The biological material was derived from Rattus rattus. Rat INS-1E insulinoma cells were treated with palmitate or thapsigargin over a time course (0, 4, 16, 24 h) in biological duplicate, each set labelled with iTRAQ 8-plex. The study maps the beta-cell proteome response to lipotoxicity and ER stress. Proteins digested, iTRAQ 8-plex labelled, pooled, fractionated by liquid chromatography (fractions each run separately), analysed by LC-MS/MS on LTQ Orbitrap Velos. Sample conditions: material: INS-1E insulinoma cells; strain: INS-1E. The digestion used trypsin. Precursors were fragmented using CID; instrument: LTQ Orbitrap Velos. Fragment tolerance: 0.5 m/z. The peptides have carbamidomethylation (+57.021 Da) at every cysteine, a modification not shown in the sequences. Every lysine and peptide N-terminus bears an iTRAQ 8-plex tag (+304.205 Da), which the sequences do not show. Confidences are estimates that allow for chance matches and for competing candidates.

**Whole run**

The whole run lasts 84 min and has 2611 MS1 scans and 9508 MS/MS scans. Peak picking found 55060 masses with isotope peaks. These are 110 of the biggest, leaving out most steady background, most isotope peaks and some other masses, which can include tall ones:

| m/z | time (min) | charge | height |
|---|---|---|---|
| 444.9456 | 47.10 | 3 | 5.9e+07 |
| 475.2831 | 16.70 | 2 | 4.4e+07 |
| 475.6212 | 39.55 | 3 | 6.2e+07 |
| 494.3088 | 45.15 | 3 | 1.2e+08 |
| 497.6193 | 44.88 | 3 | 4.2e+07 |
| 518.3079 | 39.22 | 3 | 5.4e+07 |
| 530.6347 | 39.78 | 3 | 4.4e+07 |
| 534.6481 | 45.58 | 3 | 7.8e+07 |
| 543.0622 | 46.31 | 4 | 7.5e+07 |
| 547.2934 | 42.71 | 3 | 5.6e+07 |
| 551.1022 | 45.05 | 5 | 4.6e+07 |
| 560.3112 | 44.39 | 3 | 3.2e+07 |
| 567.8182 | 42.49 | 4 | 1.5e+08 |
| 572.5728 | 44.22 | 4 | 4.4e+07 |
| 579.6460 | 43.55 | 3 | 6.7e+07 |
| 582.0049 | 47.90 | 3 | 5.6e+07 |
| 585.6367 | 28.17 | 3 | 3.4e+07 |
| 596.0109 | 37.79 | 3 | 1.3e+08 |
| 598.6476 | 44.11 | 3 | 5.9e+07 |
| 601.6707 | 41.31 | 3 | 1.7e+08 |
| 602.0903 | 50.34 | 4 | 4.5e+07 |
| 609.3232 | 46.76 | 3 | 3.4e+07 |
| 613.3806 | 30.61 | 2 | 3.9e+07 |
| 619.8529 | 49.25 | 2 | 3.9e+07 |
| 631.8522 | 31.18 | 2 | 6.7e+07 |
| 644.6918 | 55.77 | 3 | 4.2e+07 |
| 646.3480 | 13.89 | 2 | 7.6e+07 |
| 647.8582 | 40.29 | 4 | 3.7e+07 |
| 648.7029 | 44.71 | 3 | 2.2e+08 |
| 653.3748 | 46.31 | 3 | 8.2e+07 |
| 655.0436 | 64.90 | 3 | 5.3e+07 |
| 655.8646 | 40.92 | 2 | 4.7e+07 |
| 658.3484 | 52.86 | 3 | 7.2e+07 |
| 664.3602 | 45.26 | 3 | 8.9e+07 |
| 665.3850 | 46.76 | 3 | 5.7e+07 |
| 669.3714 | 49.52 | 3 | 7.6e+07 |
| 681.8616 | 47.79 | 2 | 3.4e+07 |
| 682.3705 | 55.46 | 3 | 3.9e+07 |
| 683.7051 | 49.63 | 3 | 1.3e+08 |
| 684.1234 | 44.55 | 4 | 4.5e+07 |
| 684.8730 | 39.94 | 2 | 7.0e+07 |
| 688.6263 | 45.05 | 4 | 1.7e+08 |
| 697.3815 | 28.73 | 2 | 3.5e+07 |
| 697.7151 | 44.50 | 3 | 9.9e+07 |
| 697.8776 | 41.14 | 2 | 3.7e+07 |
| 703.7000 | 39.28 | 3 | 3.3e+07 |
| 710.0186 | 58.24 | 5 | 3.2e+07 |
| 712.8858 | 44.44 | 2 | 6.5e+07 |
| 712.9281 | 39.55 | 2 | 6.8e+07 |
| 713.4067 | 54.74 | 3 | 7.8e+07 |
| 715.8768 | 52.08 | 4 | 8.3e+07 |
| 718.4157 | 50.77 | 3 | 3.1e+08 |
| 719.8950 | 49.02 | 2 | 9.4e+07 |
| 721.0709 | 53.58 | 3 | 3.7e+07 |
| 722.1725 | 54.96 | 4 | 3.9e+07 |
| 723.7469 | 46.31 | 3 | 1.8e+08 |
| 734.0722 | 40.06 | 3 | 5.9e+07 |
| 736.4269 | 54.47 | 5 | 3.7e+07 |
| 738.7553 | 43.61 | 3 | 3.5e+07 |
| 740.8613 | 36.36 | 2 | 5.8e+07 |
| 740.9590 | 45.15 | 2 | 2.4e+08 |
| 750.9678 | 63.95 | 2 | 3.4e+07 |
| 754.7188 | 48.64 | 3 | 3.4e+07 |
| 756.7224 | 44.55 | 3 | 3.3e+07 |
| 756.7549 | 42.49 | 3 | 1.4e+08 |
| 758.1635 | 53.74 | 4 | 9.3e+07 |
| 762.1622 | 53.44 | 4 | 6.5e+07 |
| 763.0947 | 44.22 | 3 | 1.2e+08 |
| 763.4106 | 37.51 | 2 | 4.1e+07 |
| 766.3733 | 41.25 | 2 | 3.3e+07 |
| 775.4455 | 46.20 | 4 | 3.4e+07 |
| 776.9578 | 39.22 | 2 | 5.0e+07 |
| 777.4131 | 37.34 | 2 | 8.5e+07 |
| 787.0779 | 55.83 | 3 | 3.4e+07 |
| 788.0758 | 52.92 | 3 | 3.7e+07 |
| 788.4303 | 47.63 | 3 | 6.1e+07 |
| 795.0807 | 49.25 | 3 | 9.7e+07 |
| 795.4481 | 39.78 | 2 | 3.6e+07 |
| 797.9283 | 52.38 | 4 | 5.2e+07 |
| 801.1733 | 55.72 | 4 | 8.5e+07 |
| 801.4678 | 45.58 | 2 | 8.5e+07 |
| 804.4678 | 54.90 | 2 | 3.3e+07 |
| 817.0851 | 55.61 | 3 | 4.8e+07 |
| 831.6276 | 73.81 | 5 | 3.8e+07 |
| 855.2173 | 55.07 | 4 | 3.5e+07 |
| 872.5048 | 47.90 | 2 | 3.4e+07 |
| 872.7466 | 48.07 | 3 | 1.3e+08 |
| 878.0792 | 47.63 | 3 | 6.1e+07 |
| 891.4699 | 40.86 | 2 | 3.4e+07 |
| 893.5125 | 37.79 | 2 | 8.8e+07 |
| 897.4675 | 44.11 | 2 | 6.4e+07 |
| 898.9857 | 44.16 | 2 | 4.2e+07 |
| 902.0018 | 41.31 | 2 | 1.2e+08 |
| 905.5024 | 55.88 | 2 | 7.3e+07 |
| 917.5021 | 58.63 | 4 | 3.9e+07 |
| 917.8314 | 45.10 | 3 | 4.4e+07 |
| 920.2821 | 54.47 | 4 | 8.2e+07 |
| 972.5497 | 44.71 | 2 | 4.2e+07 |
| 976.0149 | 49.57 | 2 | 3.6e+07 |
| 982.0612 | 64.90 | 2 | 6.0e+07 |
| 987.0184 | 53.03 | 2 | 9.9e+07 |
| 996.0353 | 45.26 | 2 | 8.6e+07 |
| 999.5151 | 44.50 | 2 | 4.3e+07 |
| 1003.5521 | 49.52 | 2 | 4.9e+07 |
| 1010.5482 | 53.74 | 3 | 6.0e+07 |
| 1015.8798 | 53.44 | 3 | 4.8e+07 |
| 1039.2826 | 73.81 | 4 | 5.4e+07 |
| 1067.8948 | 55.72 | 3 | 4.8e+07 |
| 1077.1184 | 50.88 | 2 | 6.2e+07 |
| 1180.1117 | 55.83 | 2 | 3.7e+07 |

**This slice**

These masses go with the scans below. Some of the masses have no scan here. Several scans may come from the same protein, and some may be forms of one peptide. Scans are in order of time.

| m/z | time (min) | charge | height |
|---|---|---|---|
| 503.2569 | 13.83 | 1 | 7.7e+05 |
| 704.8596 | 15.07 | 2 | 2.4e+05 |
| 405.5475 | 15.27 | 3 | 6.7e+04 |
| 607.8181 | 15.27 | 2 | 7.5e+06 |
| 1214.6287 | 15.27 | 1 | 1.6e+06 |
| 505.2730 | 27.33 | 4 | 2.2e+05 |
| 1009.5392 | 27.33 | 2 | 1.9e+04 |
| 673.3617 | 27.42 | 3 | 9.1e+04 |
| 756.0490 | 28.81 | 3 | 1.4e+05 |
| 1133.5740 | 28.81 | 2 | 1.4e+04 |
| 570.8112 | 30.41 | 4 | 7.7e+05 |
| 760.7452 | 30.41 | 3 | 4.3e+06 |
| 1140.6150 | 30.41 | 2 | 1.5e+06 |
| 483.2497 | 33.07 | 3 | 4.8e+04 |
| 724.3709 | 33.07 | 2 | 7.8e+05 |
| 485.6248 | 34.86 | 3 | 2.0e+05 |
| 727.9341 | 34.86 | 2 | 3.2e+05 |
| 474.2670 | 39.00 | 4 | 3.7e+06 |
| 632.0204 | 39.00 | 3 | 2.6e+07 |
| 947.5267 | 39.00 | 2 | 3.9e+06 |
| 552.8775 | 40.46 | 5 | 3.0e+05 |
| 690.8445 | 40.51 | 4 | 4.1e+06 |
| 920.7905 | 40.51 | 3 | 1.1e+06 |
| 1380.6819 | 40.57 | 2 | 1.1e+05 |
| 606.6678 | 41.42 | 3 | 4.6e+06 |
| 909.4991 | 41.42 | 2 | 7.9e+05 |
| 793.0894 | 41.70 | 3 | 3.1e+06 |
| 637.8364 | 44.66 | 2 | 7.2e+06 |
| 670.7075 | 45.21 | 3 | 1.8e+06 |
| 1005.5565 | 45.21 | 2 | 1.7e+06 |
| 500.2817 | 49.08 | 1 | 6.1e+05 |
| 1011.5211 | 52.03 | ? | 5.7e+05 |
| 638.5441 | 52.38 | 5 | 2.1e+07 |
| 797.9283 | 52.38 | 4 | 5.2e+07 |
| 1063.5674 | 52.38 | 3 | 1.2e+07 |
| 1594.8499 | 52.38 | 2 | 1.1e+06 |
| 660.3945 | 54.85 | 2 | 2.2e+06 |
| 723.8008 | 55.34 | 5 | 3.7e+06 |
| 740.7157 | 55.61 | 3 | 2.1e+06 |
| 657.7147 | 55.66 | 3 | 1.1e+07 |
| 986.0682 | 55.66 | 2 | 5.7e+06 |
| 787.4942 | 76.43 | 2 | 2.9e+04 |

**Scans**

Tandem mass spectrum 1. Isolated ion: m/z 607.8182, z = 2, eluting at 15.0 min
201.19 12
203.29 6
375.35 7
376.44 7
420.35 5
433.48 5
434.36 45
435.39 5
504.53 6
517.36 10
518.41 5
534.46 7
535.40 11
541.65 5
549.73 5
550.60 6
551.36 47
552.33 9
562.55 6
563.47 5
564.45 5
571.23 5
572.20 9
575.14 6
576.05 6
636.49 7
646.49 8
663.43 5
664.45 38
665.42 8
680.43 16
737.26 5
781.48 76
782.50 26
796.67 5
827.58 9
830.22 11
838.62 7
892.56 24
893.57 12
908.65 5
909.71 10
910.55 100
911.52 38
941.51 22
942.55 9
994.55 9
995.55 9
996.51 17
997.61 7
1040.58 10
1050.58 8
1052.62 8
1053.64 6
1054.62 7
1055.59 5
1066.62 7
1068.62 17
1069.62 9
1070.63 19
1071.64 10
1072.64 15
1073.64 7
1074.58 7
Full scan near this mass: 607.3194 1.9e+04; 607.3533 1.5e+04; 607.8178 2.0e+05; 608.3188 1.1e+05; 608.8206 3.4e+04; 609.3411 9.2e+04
Top hit: ETEYNVR
P(correct): 99%
Fragment matches: 781.48 is y6 | 551.36 is y4 | 434.36 is b1 | 664.45 is b3 | 782.50 is y6 13C | 941.51 is b5 | 680.43 is y5 | 535.40 is b2 | 517.36 is b2-H2O | 1040.58 is b6 | 552.33 is y4 13C | 942.55 is b5 13C | 827.58 is b4 | 646.49 is b3-H2O | 665.42 is b3 13C | 636.49 is a3 | 663.43 is y5-NH3 | 435.39 is b1 13C

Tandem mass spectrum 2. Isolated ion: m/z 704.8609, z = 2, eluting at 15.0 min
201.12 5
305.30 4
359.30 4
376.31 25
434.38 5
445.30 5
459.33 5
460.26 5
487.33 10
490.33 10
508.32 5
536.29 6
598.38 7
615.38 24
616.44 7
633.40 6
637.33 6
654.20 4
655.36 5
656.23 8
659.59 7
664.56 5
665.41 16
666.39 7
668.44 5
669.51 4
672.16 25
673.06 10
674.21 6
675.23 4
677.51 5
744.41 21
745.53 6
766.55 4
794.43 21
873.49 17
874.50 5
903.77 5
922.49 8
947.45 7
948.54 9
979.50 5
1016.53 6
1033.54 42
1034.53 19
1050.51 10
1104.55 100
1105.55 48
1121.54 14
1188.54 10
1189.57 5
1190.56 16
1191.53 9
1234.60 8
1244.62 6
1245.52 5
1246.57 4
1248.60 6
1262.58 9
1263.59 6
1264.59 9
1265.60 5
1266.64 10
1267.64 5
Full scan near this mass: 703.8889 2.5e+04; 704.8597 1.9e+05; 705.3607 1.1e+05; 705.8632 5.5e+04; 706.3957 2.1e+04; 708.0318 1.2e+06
Top hit: ACEEQGAALR
P(correct): 99%
Fragment matches: 1104.55 is b8-NH3 | 1105.55 is b8-NH3 13C | 1033.54 is y9 | 376.31 is b1 | 615.38 is y6 | 744.41 is y7 | 794.43 is b4 | 1034.53 is y9 13C | 873.49 is y8 | 665.41 is b3 | 1121.54 is b8 | 487.33 is y5 | 1050.51 is b7 | 1234.60 is b9 | 922.49 is b5 | 598.38 is y6-NH3 | 666.39 is b3 13C | 616.44 is y6 13C | 1016.53 is y9-NH3 | 745.53 is y7 13C | 637.33 is a3 | 536.29 is b2 | 874.50 is y8 13C | 508.32 is a2 | 979.50 is b6 | 766.55 is a4 | 359.30 is y3

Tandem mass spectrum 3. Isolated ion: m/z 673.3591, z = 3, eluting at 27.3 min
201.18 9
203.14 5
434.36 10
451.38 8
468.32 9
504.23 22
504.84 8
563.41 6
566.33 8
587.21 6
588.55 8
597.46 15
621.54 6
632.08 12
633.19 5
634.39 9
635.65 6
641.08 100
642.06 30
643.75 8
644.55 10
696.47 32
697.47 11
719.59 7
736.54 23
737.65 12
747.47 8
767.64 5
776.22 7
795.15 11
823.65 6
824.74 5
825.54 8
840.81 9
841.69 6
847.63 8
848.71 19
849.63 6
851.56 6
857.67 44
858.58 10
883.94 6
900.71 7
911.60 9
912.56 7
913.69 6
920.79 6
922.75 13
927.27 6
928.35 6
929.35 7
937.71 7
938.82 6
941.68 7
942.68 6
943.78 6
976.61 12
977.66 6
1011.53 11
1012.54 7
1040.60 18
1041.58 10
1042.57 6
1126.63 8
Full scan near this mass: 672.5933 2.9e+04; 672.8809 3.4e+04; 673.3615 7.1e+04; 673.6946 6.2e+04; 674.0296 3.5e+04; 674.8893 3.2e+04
Top hit: YLDEADRDKER
P(correct): 99%
Fragment matches: 857.67 is b9++ | 696.47 is b3 | 736.54 is y3 | 504.23 is y5++ | 597.46 is y7++ | 922.75 is b10++ | 737.65 is y3 13C | 1011.53 is b6 | 697.47 is b3 13C | 468.32 is b1 | 588.55 is y7-H2O++ | 825.54 is b4 | 776.22 is y10++ | 1012.54 is b6 13C | 851.56 is y4 | 563.41 is b2-H2O

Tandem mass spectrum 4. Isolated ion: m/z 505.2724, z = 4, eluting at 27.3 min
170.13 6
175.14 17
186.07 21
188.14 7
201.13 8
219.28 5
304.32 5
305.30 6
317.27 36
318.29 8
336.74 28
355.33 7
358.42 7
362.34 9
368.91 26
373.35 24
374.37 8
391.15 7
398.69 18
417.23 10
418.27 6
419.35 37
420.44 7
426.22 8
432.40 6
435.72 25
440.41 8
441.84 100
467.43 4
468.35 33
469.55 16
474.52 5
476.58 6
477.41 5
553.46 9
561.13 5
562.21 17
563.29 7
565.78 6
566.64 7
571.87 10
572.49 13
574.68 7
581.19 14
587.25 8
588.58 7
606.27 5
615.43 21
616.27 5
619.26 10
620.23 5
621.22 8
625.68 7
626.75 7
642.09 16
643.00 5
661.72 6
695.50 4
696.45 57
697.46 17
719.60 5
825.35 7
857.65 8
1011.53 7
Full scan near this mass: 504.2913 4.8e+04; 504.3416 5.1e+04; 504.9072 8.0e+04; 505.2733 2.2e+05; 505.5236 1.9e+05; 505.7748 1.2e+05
Same neutral mass as scan 3, in a different charge state and at about the same time. Recurring here: that scan's b1, b3, b4 and b6.
Top hit: YLDEADRDKER
P(correct): 99%
Fragment matches: 441.84 is y8+++ | 696.45 is b3 | 468.35 is b1 | 336.74 is y5+++ | 615.43 is b10+++ | 398.69 is y7+++ | 697.46 is b3 13C | 175.14 is y1 | 562.21 is y6++ | 642.09 is b8++ | 581.19 is b2 | 572.49 is b9+++ | 553.46 is a2 or y6-NH3++ | 426.22 is y4++ | 1011.53 is b6 | 825.35 is b4 | 304.32 is y2

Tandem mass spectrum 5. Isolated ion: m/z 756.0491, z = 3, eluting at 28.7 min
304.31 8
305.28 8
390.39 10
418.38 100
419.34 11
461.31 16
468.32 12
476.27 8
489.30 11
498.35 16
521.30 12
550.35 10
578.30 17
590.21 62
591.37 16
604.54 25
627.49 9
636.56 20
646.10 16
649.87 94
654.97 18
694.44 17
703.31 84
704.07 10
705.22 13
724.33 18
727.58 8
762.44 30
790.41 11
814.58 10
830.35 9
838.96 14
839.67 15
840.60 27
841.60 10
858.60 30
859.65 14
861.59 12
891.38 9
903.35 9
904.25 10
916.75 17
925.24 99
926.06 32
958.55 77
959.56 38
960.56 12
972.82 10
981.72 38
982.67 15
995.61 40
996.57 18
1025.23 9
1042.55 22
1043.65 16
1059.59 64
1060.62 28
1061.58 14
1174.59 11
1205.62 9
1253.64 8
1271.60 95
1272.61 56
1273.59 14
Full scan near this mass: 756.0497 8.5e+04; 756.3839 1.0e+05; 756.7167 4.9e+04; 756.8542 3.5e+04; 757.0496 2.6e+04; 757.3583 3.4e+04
Top hit: LPNQTHPDTPVGDESQAR
P(correct): 99%
Fragment matches: 418.38 is b1 | 925.24 is y17++ | 1271.60 is y12 | 703.31 is b10++ | 958.55 is y9 | 1059.59 is y10 | 590.21 is y5 | 1272.61 is y12 13C | 995.61 is b6 | 959.56 is y9 13C | 858.60 is b5 | 762.44 is y7 | 1060.62 is y10 13C | 840.60 is b5-H2O | 604.54 is b8++ | 1042.55 is y10-NH3 | 636.56 is y12++ | 654.97 is b9++ | 996.57 is b6 13C | 694.44 is b10-H2O++ | 591.37 is y5 13C | 461.31 is y4 | 646.10 is b9-H2O++ | 1043.65 is y10-NH3 13C | 838.96 is b13++ | 859.65 is b5 13C | 705.22 is y13++ or y6 | 861.59 is y8 | 419.34 is b1 13C | 1174.59 is y11 | 390.39 is a1 | 841.60 is b5-H2O 13C | 627.49 is y12-H2O++ | 1253.64 is y12-H2O

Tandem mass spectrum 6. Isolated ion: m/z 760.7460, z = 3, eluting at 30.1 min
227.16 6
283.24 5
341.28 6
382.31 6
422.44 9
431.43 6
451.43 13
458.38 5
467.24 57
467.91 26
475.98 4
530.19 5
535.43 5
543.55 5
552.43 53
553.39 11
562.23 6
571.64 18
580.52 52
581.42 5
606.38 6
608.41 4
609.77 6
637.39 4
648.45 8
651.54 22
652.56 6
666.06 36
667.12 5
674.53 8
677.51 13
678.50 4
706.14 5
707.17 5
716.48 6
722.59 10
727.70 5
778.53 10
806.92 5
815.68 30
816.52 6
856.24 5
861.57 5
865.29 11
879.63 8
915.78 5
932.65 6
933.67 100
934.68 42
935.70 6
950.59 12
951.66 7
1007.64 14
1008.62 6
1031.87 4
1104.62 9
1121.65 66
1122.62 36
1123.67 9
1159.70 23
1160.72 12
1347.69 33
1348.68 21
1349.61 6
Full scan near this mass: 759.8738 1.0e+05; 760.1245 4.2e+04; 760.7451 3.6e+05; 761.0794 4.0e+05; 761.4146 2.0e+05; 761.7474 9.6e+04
Top hit: TEAATTAGNPEPNAVTK
P(correct): 99%
Fragment matches: 933.67 is y6 | 1121.65 is b9 | 467.24 is y6++ | 552.43 is y2 | 580.52 is y8++ | 934.68 is y6 13C | 666.06 is y10++ | 1122.62 is b9 13C | 1347.69 is b11 | 815.68 is b14++ | 1159.70 is y8 | 651.54 is y3 | 1348.68 is b11 13C | 571.64 is y8-H2O++ | 1007.64 is b8 | 451.43 is y1 | 677.51 is b4 | 950.59 is b7 | 1160.72 is y8 13C | 865.29 is b15++ or y15-NH3++ | 553.39 is y2 13C | 722.59 is y4 | 778.53 is b5 | 1104.62 is b9-NH3 | 674.53 is b11++ | 879.63 is b6 | 951.66 is b7 13C | 652.56 is y3 13C | 1008.62 is b8 13C | 606.38 is b3 | 932.65 is b7-H2O | 861.57 is b6-H2O | 637.39 is y9++ | 678.50 is b4 13C

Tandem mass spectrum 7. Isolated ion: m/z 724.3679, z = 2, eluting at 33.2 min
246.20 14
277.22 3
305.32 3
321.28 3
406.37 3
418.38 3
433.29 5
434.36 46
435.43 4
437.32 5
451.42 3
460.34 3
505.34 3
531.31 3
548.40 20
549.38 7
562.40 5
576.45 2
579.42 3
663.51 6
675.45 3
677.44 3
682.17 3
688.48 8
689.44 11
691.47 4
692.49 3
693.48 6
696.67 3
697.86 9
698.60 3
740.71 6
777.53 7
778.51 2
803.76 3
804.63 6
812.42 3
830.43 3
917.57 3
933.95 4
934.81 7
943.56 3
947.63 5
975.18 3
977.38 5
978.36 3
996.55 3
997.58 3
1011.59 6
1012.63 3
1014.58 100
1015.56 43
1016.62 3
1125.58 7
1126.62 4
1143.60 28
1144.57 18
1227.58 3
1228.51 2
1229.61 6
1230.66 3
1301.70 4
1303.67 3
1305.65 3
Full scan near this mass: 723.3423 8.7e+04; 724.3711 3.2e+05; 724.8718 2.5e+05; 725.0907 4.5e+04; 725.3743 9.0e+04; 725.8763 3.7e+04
Top hit: EPSTYEYVR
P(correct): 90%
Fragment matches: 1014.58 is y8 | 434.36 is b1 | 1015.56 is y8 13C | 548.40 is y4-H2O | 1011.59 is b6 | 437.32 is y3 | 435.43 is b1 13C | 531.31 is b2 | 812.42 is y6-H2O | 917.57 is y7 | 406.37 is a1 | 996.55 is y8-H2O | 1012.63 is b6 13C | 830.43 is y6

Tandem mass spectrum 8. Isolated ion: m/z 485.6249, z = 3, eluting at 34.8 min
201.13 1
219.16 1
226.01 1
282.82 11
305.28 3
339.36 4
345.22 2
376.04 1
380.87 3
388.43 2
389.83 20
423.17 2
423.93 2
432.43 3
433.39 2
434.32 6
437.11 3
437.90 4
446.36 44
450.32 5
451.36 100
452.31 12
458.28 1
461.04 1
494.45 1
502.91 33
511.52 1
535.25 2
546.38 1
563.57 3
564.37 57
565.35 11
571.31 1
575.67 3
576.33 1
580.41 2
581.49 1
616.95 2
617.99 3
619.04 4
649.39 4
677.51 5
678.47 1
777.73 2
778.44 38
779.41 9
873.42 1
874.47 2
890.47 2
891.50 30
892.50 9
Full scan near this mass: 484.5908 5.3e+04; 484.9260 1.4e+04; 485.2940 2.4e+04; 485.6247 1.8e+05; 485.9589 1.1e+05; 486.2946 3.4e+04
Top hit: ETNELLK
P(correct): 85%
Fragment matches: 451.36 is y1 | 564.37 is y2 | 446.36 is b5++ | 778.44 is b4 | 502.91 is b6++ | 891.50 is b5 | 389.83 is b4++ | 452.31 is y1 13C | 282.82 is y2++ | 565.35 is y2 13C | 892.50 is b5 13C | 779.41 is b4 13C | 434.32 is b1 | 677.51 is y3 | 339.36 is y3++ | 649.39 is b3 | 380.87 is b4-H2O++ | 535.25 is b2 | 678.47 is y3 13C

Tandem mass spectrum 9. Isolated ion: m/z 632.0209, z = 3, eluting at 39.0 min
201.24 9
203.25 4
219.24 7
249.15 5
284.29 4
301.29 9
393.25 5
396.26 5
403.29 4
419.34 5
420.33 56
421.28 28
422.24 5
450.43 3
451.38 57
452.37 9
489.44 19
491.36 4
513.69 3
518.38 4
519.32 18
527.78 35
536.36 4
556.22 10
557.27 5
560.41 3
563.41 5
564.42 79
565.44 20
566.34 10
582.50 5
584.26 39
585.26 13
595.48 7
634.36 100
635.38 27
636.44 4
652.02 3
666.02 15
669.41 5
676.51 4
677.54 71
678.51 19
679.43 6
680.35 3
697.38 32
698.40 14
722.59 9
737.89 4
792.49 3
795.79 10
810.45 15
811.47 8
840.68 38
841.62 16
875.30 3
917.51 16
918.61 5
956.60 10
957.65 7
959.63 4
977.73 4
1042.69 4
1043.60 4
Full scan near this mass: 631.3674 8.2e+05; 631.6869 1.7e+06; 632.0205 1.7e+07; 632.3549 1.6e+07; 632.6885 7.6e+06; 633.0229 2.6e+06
Top hit: DVDPGEHYIIK
P(correct): 99%
Fragment matches: 634.36 is b3 | 564.42 is y2 | 677.54 is y3 | 451.38 is y1 | 420.33 is b1 | 840.68 is y4 | 527.78 is b7++ | 635.38 is b3 13C | 565.44 is y2 13C | 678.51 is y3 13C | 489.44 is y5++ | 519.32 is b2 | 841.62 is y4 13C | 917.51 is b6 | 666.02 is b9++ | 722.59 is b10++ | 452.37 is y1 13C | 918.61 is b6 13C | 582.50 is y7++ | 977.73 is y5 | 491.36 is a2 | 737.89 is y10++

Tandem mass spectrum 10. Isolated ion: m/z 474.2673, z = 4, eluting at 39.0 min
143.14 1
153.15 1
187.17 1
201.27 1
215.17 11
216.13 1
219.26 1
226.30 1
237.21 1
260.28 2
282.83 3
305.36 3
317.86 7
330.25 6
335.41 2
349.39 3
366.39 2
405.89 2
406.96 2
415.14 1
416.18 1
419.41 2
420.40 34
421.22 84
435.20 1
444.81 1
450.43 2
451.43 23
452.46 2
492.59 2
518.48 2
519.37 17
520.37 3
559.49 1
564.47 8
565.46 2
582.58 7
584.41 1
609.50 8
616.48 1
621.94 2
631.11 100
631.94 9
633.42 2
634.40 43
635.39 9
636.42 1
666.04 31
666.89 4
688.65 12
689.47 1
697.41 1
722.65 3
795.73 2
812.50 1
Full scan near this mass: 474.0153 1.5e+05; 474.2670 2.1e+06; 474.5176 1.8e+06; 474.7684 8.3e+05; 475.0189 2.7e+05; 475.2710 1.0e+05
The same neutral mass as scan 9, at another charge and at about the same time. Shared peaks include that scan's b1, b2, b3, b9++, b10++, y1, y2 and y7++.
Top hit: DVDPGEHYIIK
P(correct): 99%
Fragment matches: 631.11 is y8++ | 421.22 is y8+++ | 634.40 is b3 | 420.40 is b1 | 666.04 is b9++ | 451.43 is y1 | 519.37 is b2 | 688.65 is y9++ | 635.39 is b3 13C | 564.47 is y2 | 609.50 is b8++ | 582.58 is y7++ | 282.83 is y2++ | 520.37 is b2 13C | 722.65 is b10++ | 452.46 is y1 13C | 565.46 is y2 13C

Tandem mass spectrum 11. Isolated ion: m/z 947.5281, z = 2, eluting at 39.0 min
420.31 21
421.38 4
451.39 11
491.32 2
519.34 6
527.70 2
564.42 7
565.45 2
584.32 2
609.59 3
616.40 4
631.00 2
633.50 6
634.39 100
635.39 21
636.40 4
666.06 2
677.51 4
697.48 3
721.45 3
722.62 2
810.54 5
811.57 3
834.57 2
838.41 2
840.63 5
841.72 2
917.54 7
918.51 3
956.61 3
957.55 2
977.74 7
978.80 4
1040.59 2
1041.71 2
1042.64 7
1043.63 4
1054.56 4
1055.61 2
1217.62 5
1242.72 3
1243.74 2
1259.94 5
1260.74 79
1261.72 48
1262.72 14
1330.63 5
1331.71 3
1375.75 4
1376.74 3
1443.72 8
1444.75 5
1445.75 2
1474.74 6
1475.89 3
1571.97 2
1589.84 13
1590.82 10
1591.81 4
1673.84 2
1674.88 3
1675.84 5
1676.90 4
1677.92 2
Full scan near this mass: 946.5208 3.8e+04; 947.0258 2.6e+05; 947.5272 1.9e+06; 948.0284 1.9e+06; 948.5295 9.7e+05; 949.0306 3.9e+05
The same neutral mass as scan 9, at another charge and at about the same time. The peaks in common include that scan's b2, b3, b6, y1, y2, y3, y4 and y5.
Top hit: DVDPGEHYIIK
P(correct): 99%
Fragment matches: 634.39 is b3 | 1260.74 is y8 | 1261.72 is y8 13C | 420.31 is b1 | 635.39 is b3 13C | 451.39 is y1 | 1443.72 is b10 | 917.54 is b6 | 977.74 is y5 | 564.42 is y2 | 519.34 is b2 | 840.63 is y4 | 1444.75 is b10 13C | 1330.63 is b9 | 1217.62 is b8 | 1375.75 is y9 | 677.51 is y3 | 421.38 is b1 13C | 978.80 is y5 13C | 616.40 is b3-H2O | 1054.56 is b7 | 1331.71 is b9 13C | 1242.72 is y8-H2O | 1376.74 is y9 13C | 918.51 is b6 13C | 841.72 is y4 13C | 565.45 is y2 13C | 491.32 is a2 | 1055.61 is b7 13C

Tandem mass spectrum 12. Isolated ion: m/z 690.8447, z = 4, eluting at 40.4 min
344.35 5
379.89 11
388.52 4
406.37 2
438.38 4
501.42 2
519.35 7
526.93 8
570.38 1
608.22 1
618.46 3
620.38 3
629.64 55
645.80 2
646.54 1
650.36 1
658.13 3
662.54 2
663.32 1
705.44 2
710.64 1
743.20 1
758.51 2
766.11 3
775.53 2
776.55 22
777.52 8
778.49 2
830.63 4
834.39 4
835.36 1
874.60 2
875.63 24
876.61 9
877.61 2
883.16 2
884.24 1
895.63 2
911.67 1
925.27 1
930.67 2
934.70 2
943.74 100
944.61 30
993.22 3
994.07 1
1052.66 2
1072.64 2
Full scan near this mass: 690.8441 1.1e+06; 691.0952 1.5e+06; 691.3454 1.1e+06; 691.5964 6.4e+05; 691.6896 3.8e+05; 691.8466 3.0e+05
Top hit: TLVSAVPEESEM[Oxidation]DPHVRDCIR
P(correct): 99%
Fragment matches: 943.74 is y15++ | 629.64 is y15+++ | 875.63 is b6 | 776.55 is b5 | 379.89 is b5-H2O++ | 876.61 is b6 13C | 777.52 is b5 13C | 526.93 is y8++ | 519.35 is b2 | 830.63 is y13++ | 618.46 is b3 | 993.22 is y16++ | 658.13 is y10++ | 705.44 is b4 | 758.51 is b5-H2O | 406.37 is b1

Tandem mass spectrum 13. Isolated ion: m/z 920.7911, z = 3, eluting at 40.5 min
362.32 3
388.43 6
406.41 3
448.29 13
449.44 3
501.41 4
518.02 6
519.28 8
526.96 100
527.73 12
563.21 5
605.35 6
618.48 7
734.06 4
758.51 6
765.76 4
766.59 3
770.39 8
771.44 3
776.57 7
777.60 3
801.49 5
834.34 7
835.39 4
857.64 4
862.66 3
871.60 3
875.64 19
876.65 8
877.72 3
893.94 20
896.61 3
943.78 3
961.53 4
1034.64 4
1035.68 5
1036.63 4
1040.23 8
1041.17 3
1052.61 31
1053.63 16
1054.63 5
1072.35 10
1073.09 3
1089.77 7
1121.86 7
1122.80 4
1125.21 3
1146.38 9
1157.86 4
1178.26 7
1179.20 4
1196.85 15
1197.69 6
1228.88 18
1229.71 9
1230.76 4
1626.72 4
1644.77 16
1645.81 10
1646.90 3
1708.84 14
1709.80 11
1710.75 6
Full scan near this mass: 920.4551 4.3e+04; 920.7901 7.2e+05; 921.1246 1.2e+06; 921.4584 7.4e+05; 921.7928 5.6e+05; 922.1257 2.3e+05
The same neutral mass as scan 12, in a different charge state and at about the same time. Recurring here: that scan's b1, b2, b3, b5, b6 and y8++.
Top hit: TLVSAVPEESEM[Oxidation]DPHVRDCIR
P(correct): 90%
Fragment matches: 526.96 is y8++ | 1052.61 is y8 | 875.64 is b6 | 1228.88 is b19-NH3++ | 1053.63 is y8 13C | 1708.84 is b13 | 448.29 is y3 | 1709.80 is b13 13C | 1072.35 is y18++ | 519.28 is b2 | 876.65 is b6 13C | 776.57 is b5 | 1121.86 is y19++ | 618.48 is b3 | 1178.26 is y20++ | 758.51 is b5-H2O | 563.21 is y4 | 801.49 is y6-NH3 | 1230.76 is b9 | 857.64 is b6-H2O | 1034.64 is y8-H2O | 501.41 is b2-H2O | 777.60 is b5 13C | 406.41 is b1 | 449.44 is y3 13C

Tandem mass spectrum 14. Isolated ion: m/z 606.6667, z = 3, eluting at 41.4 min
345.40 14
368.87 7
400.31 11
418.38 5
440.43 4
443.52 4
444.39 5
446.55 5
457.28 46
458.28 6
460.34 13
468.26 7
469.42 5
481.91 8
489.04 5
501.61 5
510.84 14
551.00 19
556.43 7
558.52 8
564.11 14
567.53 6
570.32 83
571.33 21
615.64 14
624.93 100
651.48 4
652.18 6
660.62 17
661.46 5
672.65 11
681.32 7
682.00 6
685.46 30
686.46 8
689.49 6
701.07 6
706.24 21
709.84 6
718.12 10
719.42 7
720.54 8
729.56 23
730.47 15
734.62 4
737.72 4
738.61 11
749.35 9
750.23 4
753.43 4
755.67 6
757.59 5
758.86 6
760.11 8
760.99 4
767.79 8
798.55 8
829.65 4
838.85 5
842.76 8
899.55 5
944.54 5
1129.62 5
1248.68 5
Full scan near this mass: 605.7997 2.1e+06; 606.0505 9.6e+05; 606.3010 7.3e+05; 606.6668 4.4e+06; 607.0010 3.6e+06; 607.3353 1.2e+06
Top hit: LRDTETLDLGGPAR
P(correct): 90%
Fragment matches: 624.93 is b8++ | 570.32 is y6 | 457.28 is y5 | 685.46 is y7 | 729.56 is b11-H2O++ | 571.33 is y6 13C | 510.84 is b6++ | 345.40 is b3++ | 460.34 is b5++ | 738.61 is b11++ | 400.31 is y4 | 672.65 is b9-H2O++ | 686.46 is y7 13C | 558.52 is b7-H2O++ | 798.55 is y8 | 458.28 is y5 13C | 689.49 is b3 | 567.53 is b7++ | 1248.68 is b8 | 418.38 is b1 | 1129.62 is y11 | 899.55 is y9

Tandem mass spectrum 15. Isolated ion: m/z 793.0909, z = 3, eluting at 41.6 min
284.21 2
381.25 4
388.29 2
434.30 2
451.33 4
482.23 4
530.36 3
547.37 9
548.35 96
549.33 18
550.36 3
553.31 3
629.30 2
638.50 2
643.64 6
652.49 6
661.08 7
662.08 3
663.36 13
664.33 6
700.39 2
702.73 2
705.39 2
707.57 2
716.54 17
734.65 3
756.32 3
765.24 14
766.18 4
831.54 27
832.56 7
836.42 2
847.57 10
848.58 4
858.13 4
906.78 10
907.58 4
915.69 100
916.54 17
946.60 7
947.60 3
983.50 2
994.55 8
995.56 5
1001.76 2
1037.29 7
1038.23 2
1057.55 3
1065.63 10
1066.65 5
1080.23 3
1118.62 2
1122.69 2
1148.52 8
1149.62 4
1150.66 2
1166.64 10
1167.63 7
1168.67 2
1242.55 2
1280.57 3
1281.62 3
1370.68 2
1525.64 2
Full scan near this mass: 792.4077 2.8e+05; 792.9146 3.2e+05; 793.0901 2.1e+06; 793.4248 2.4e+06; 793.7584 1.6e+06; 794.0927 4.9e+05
Top hit: TQELAFATHQDPADPK
P(correct): 99%
Fragment matches: 915.69 is b14++ | 548.35 is y2 | 831.54 is y5 | 549.33 is y2 13C | 716.54 is b10++ | 663.36 is y3 or b3 | 1166.64 is b8 | 1065.63 is b7 | 906.78 is b14-H2O++ or b14-NH3++ | 847.57 is b5 | 994.55 is b6 | 946.60 is y6 | 1167.63 is b8 13C | 832.56 is y5 13C | 652.49 is b9++ | 1066.65 is b7 13C | 995.56 is b6 13C | 451.33 is y1 | 848.58 is b5 13C | 530.36 is y2-H2O | 947.60 is y6 13C | 1057.55 is y7-NH3

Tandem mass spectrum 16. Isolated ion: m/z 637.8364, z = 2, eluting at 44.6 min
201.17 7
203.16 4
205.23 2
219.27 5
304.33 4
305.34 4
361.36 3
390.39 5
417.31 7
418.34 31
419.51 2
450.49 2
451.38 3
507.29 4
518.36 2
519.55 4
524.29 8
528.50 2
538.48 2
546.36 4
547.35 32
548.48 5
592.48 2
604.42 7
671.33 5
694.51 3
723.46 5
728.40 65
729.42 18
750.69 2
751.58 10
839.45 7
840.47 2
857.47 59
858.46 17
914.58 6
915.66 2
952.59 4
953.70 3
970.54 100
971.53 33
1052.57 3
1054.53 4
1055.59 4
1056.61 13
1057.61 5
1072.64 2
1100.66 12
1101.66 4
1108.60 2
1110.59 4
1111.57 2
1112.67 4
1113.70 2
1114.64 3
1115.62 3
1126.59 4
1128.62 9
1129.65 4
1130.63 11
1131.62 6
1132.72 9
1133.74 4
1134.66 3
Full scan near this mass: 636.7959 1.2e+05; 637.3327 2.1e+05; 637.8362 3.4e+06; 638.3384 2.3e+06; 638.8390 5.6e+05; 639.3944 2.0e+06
Top hit: LEGFYGER
P(correct): 99%
Fragment matches: 728.40 is y6 | 857.47 is y7 | 547.35 is b2 | 418.34 is b1 | 729.42 is y6 13C | 858.46 is y7 13C | 1100.66 is b7 | 751.58 is b4 | 524.29 is y4 | 604.42 is b3 | 839.45 is y7-H2O | 914.58 is b5 | 671.33 is y5 | 548.48 is b2 13C | 723.46 is a4 | 390.39 is a1 | 304.33 is y2 | 507.29 is y4-NH3 | 1101.66 is b7 13C | 361.36 is y3 | 915.66 is b5 13C | 1072.64 is a7 | 419.51 is b1 13C

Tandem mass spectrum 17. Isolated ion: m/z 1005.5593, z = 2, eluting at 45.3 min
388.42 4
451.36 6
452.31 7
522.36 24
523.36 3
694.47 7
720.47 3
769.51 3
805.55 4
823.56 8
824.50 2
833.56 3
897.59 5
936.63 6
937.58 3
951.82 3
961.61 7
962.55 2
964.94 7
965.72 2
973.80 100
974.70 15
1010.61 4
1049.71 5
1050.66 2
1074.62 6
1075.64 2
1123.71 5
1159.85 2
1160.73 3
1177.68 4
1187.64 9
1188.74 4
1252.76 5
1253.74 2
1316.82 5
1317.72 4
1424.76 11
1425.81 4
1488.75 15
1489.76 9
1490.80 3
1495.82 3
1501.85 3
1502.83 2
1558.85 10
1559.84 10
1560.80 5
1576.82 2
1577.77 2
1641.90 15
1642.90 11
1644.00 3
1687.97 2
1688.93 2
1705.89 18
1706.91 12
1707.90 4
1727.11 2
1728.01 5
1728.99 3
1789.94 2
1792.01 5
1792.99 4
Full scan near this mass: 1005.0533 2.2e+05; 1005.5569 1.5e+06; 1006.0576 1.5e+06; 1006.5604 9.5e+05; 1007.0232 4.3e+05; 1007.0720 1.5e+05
Top hit: M[Oxidation]GPNLQLIEGDAK
P(correct): 99%
Fragment matches: 522.36 is y2 | 1488.75 is b11 | 1558.85 is y12 | 1489.76 is b11 13C | 1187.64 is b8 | 823.56 is y5 | 694.47 is y4 | 961.61 is b6 | 452.31 is b1 | 1074.62 is b7 | 936.63 is y6 | 451.36 is y1 | 1049.71 is y7 | 1316.82 is b9 | 1188.74 is b8 13C | 1177.68 is y8 | 1317.72 is b9 13C | 523.36 is y2 13C | 833.56 is b5 | 720.47 is b4 | 1501.85 is y11 | 1160.73 is y8-NH3 | 937.58 is y6 13C | 1075.64 is b7 13C | 1050.66 is y7 13C | 824.50 is y5 13C | 962.55 is b6 13C | 1502.83 is y11 13C

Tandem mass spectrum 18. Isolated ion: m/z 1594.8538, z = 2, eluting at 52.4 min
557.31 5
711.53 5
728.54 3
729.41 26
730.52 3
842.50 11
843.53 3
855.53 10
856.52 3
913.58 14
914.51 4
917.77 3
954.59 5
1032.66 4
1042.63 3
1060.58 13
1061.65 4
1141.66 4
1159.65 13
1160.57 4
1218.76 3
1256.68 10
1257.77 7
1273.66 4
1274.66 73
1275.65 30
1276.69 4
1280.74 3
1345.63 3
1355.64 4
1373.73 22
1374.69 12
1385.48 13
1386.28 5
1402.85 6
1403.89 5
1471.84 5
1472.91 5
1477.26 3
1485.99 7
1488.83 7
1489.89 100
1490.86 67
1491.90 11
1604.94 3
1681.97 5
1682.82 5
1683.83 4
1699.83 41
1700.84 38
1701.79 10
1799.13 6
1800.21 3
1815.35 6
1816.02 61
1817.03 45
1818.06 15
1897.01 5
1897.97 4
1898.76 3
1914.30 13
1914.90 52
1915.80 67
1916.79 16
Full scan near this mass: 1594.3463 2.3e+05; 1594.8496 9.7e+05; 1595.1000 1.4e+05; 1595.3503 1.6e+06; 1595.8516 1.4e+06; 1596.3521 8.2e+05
Top hit: DHGDLAFVDVPNDSPFQIVKNPR
P(correct): 99%
Fragment matches: 1489.89 is y10 | 1274.66 is b9 | 1915.80 is y14 13C | 1490.86 is y10 13C | 1816.02 is y13 | 1914.90 is y14 | 1817.03 is y13 13C | 1699.83 is b13 | 1700.84 is b13 13C | 1275.65 is b9 13C | 729.41 is b4 | 1373.73 is b10 | 913.58 is b6 | 1060.58 is b7 | 1385.48 is y22++ | 1159.65 is b8 | 1374.69 is b10 13C | 842.50 is b5 | 1256.68 is b9-H2O | 1257.77 is b9-H2O 13C | 1402.85 is y9 | 1897.01 is y14-H2O | 1681.97 is b13-H2O | 1471.84 is y10-H2O | 1472.91 is y10-NH3 | 557.31 is b2 | 1403.89 is y9 13C | 1032.66 is a7 | 1160.57 is b8 13C | 1141.66 is b8-H2O | 914.51 is b6 13C | 1355.64 is b10-H2O | 1061.65 is b7 13C | 1042.63 is b7-H2O | 843.53 is b5 13C | 917.77 is y5 | 1604.94 is y11 | 730.52 is b4 13C

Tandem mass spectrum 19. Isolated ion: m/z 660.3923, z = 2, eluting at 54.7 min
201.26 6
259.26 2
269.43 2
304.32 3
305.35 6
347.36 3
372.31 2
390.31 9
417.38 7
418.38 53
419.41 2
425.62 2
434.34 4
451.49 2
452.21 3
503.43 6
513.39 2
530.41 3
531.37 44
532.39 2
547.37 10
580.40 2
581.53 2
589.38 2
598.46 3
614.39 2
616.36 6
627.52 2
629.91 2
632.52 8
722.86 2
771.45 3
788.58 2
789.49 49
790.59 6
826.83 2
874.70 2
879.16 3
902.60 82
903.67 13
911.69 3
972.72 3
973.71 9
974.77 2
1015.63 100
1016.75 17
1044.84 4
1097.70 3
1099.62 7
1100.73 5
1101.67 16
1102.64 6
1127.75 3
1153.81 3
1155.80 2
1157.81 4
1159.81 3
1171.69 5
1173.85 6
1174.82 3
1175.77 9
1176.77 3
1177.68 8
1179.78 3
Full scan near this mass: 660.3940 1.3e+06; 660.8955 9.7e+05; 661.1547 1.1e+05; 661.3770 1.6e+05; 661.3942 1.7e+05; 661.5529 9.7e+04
Top hit: LIEELAATR
P(correct): 85%
Fragment matches: 902.60 is y8 | 418.38 is b1 or y4 | 789.49 is y7 | 531.37 is y5 | 903.67 is y8 13C | 973.71 is b6 | 390.31 is a1 | 632.52 is a3 | 790.59 is y7 13C | 503.43 is a2 | 1044.84 is b7 | 347.36 is y3 | 1127.75 is b8-H2O | 532.39 is y5 13C | 259.26 is y2-NH3 | 974.77 is b6 13C

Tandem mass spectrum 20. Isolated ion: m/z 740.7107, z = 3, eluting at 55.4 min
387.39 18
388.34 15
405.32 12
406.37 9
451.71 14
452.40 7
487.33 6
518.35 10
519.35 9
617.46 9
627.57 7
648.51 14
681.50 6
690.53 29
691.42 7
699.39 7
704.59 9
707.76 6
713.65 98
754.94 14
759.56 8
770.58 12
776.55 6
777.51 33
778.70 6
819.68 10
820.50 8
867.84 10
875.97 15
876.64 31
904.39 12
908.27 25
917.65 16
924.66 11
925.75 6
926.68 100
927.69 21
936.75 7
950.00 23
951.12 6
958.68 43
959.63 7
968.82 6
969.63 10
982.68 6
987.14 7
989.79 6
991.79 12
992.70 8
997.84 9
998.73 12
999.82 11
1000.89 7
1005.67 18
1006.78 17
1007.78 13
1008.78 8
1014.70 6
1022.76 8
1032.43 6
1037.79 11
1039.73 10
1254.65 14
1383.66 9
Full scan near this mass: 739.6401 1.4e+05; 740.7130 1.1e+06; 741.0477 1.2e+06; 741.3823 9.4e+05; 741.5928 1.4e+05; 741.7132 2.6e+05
Top hit: TLEEFSNEERVLFM[Oxidation]R
P(correct): 99%
Fragment matches: 713.65 is y11-H2O++ | 777.51 is b4 | 876.64 is b12++ | 908.27 is y14++ | 950.00 is b13++ | 648.51 is b3 | 1254.65 is b8 | 770.58 is b10++ | 924.66 is b5 | 1383.66 is b9 | 759.56 is b4-H2O | 452.40 is y3-NH3 | 925.75 is b5 13C | 1014.70 is b14-H2O++ | 681.50 is y5 | 778.70 is b4 13C

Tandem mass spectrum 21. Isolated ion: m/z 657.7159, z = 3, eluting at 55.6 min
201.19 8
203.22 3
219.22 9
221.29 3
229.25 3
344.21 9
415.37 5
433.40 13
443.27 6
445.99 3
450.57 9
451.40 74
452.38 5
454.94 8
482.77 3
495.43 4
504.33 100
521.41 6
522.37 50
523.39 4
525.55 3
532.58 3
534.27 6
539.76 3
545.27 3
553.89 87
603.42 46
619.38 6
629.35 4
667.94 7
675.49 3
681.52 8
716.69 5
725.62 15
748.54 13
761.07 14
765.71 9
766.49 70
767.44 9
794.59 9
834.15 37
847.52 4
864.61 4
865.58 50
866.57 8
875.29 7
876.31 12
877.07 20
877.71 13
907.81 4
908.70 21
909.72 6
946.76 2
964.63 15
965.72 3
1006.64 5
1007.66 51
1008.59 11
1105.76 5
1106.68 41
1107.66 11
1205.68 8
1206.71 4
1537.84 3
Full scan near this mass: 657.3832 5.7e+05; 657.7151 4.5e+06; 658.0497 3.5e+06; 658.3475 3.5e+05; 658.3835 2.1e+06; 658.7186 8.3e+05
Top hit: TQFLNVVVEDAK
P(correct): 99%
Fragment matches: 504.33 is b6++ | 553.89 is b7++ | 451.40 is y1 | 766.49 is y4 | 1007.66 is b6 | 865.58 is y5 | 522.37 is y2 | 603.42 is b8++ | 1106.68 is b7 | 908.70 is b5 | 964.63 is y6 | 725.62 is b10++ | 761.07 is b11++ | 748.54 is y4-H2O | 433.40 is y1-H2O or y5++ | 1107.66 is b7 13C | 1008.59 is b6 13C | 794.59 is b4 | 767.44 is y4 13C | 1205.68 is b8 | 454.94 is b5++ | 866.57 is y5 13C | 681.52 is b3 | 667.94 is b9++ | 534.27 is b2 | 909.72 is b5 13C | 619.38 is y3-H2O | 452.38 is y1 13C | 716.69 is b10-H2O++ | 495.43 is b6-H2O++ | 1206.71 is b8 13C | 847.52 is y5-H2O | 965.72 is y6 13C | 532.58 is y7++ | 482.77 is y6++

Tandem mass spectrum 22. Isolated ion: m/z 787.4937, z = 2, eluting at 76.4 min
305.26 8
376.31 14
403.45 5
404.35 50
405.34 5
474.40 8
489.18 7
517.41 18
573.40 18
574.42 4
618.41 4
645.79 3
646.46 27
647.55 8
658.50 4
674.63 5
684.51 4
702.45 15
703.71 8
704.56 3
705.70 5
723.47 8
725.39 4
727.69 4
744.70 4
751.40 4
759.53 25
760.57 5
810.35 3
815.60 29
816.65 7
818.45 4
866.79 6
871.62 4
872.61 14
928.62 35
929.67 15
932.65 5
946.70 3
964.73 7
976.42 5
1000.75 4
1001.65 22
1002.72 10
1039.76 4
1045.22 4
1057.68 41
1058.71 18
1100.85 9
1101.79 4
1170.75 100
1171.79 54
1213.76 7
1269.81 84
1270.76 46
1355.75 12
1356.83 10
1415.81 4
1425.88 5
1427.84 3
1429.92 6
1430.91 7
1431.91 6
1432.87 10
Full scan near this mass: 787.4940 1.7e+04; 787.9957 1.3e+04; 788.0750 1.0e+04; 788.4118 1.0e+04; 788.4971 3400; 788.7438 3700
Top hit: VLEILEVLVSR
P(correct): 99%
Fragment matches: 1170.75 is y10 | 1171.79 is y10 13C | 404.35 is b1 | 1057.68 is y9 | 928.62 is y8 | 815.60 is y7 | 646.46 is b3 | 759.53 is b4 | 1001.65 is b6 | 1058.71 is y9 13C | 517.41 is b2 | 573.40 is y5 | 702.45 is y6 | 929.67 is y8 13C | 376.31 is a1 | 872.61 is b5 | 1002.72 is b6 13C | 1100.85 is b7 | 647.55 is b3 13C | 474.40 is y4 | 1213.76 is b8 | 816.65 is y7 13C | 760.57 is b4 13C | 405.34 is b1 13C | 1039.76 is y9-H2O | 574.42 is y5 13C | 1101.79 is b7 13C | 684.51 is y6-H2O | 618.41 is a3

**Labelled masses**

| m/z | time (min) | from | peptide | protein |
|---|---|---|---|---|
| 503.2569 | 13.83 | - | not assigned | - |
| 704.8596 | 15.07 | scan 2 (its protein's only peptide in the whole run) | ACEEQGAALR | Eml2 (rests on one peptide) |
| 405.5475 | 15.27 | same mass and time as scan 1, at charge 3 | ETEYNVR | Arg1 |
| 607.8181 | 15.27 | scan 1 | ETEYNVR | Arg1 |
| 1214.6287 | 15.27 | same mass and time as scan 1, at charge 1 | ETEYNVR | Arg1 |
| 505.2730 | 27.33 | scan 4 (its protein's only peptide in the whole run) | YLDEADRDKER | Hmg20a (rests on one peptide) |
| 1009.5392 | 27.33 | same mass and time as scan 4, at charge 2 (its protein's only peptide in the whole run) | YLDEADRDKER | Hmg20a (rests on one peptide) |
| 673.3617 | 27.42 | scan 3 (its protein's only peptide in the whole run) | YLDEADRDKER | Hmg20a (rests on one peptide) |
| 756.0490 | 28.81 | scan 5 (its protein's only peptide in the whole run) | LPNQTHPDTPVGDESQAR | Sars2 (rests on one peptide) |
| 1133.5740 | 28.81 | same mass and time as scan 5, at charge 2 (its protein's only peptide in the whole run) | LPNQTHPDTPVGDESQAR | Sars2 (rests on one peptide) |
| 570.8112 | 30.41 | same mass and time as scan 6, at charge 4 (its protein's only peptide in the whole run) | TEAATTAGNPEPNAVTK | Map4 (rests on one peptide) |
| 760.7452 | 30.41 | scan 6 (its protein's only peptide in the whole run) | TEAATTAGNPEPNAVTK | Map4 (rests on one peptide) |
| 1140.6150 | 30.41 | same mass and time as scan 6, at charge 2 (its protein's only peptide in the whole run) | TEAATTAGNPEPNAVTK | Map4 (rests on one peptide) |
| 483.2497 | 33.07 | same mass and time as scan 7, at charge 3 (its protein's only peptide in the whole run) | EPSTYEYVR | Clock (rests on one peptide) |
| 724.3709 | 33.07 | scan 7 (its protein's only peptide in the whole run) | EPSTYEYVR | Clock (rests on one peptide) |
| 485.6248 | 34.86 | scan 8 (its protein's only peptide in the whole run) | ETNELLK | Stx12 (rests on one peptide) |
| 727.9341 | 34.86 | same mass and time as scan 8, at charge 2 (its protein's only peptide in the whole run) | ETNELLK | Stx12 (rests on one peptide) |
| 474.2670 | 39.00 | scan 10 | DVDPGEHYIIK | Arg1 |
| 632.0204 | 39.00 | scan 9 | DVDPGEHYIIK | Arg1 |
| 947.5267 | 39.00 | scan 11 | DVDPGEHYIIK | Arg1 |
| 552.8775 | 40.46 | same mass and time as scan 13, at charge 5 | TLVSAVPEESEM[Oxidation]DPHVRDCIR | Dock7 |
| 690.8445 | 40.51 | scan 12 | TLVSAVPEESEM[Oxidation]DPHVRDCIR | Dock7 |
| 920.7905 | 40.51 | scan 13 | TLVSAVPEESEM[Oxidation]DPHVRDCIR | Dock7 |
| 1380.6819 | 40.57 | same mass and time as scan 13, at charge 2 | TLVSAVPEESEM[Oxidation]DPHVRDCIR | Dock7 |
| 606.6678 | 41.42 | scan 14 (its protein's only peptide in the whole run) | LRDTETLDLGGPAR | Dhx16 (rests on one peptide) |
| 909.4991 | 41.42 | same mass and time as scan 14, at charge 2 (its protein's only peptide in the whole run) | LRDTETLDLGGPAR | Dhx16 (rests on one peptide) |
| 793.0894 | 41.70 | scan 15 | TQELAFATHQDPADPK | Dock7 |
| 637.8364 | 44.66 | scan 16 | LEGFYGER | Dock7 |
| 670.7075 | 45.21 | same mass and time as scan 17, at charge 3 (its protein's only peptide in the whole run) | M[Oxidation]GPNLQLIEGDAK | Cog4 (rests on one peptide) |
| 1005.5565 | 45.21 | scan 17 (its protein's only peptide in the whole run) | M[Oxidation]GPNLQLIEGDAK | Cog4 (rests on one peptide) |
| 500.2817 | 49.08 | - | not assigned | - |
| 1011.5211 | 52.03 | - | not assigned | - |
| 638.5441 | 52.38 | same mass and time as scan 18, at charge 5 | DHGDLAFVDVPNDSPFQIVKNPR | Arg1 |
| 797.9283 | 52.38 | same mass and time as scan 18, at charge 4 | DHGDLAFVDVPNDSPFQIVKNPR | Arg1 |
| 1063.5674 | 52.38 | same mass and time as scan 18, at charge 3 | DHGDLAFVDVPNDSPFQIVKNPR | Arg1 |
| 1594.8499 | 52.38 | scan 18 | DHGDLAFVDVPNDSPFQIVKNPR | Arg1 |
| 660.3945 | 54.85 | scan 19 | LIEELAATR | Herc1 |
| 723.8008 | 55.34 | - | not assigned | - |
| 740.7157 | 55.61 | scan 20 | TLEEFSNEERVLFM[Oxidation]R | Herc1 |
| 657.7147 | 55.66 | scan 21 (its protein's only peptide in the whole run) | TQFLNVVVEDAK | Ifi47 (rests on one peptide) |
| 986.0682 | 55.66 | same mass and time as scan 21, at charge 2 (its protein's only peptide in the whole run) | TQFLNVVVEDAK | Ifi47 (rests on one peptide) |
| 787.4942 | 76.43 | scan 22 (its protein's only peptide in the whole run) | VLEILEVLVSR | Rilpl1 (rests on one peptide) |

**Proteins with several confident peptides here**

- Scans 1, 9, 10, 11 and 18: 3 peptides of Arginase-1 (Arg1, P07824, Rattus norvegicus). These scans cover residues 42-71 and 181-191 of its 323 residues.
- Scans 12, 13, 15 and 16: 3 peptides of Dedicator of cytokinesis 7 (Dock7, A0A8I6ACL2, Rattus norvegicus). These scans cover residues 98-118, 1868-1875 and 1995-2010 of its 2131 residues.
- Scans 19 and 20: 2 peptides of HECT and RLD domain containing E3 ubiquitin protein ligase family member 1 (Herc1, A0A0G2JTT6, Rattus norvegicus). These scans cover residues 658-666 and 4768-4782 of its 4869 residues.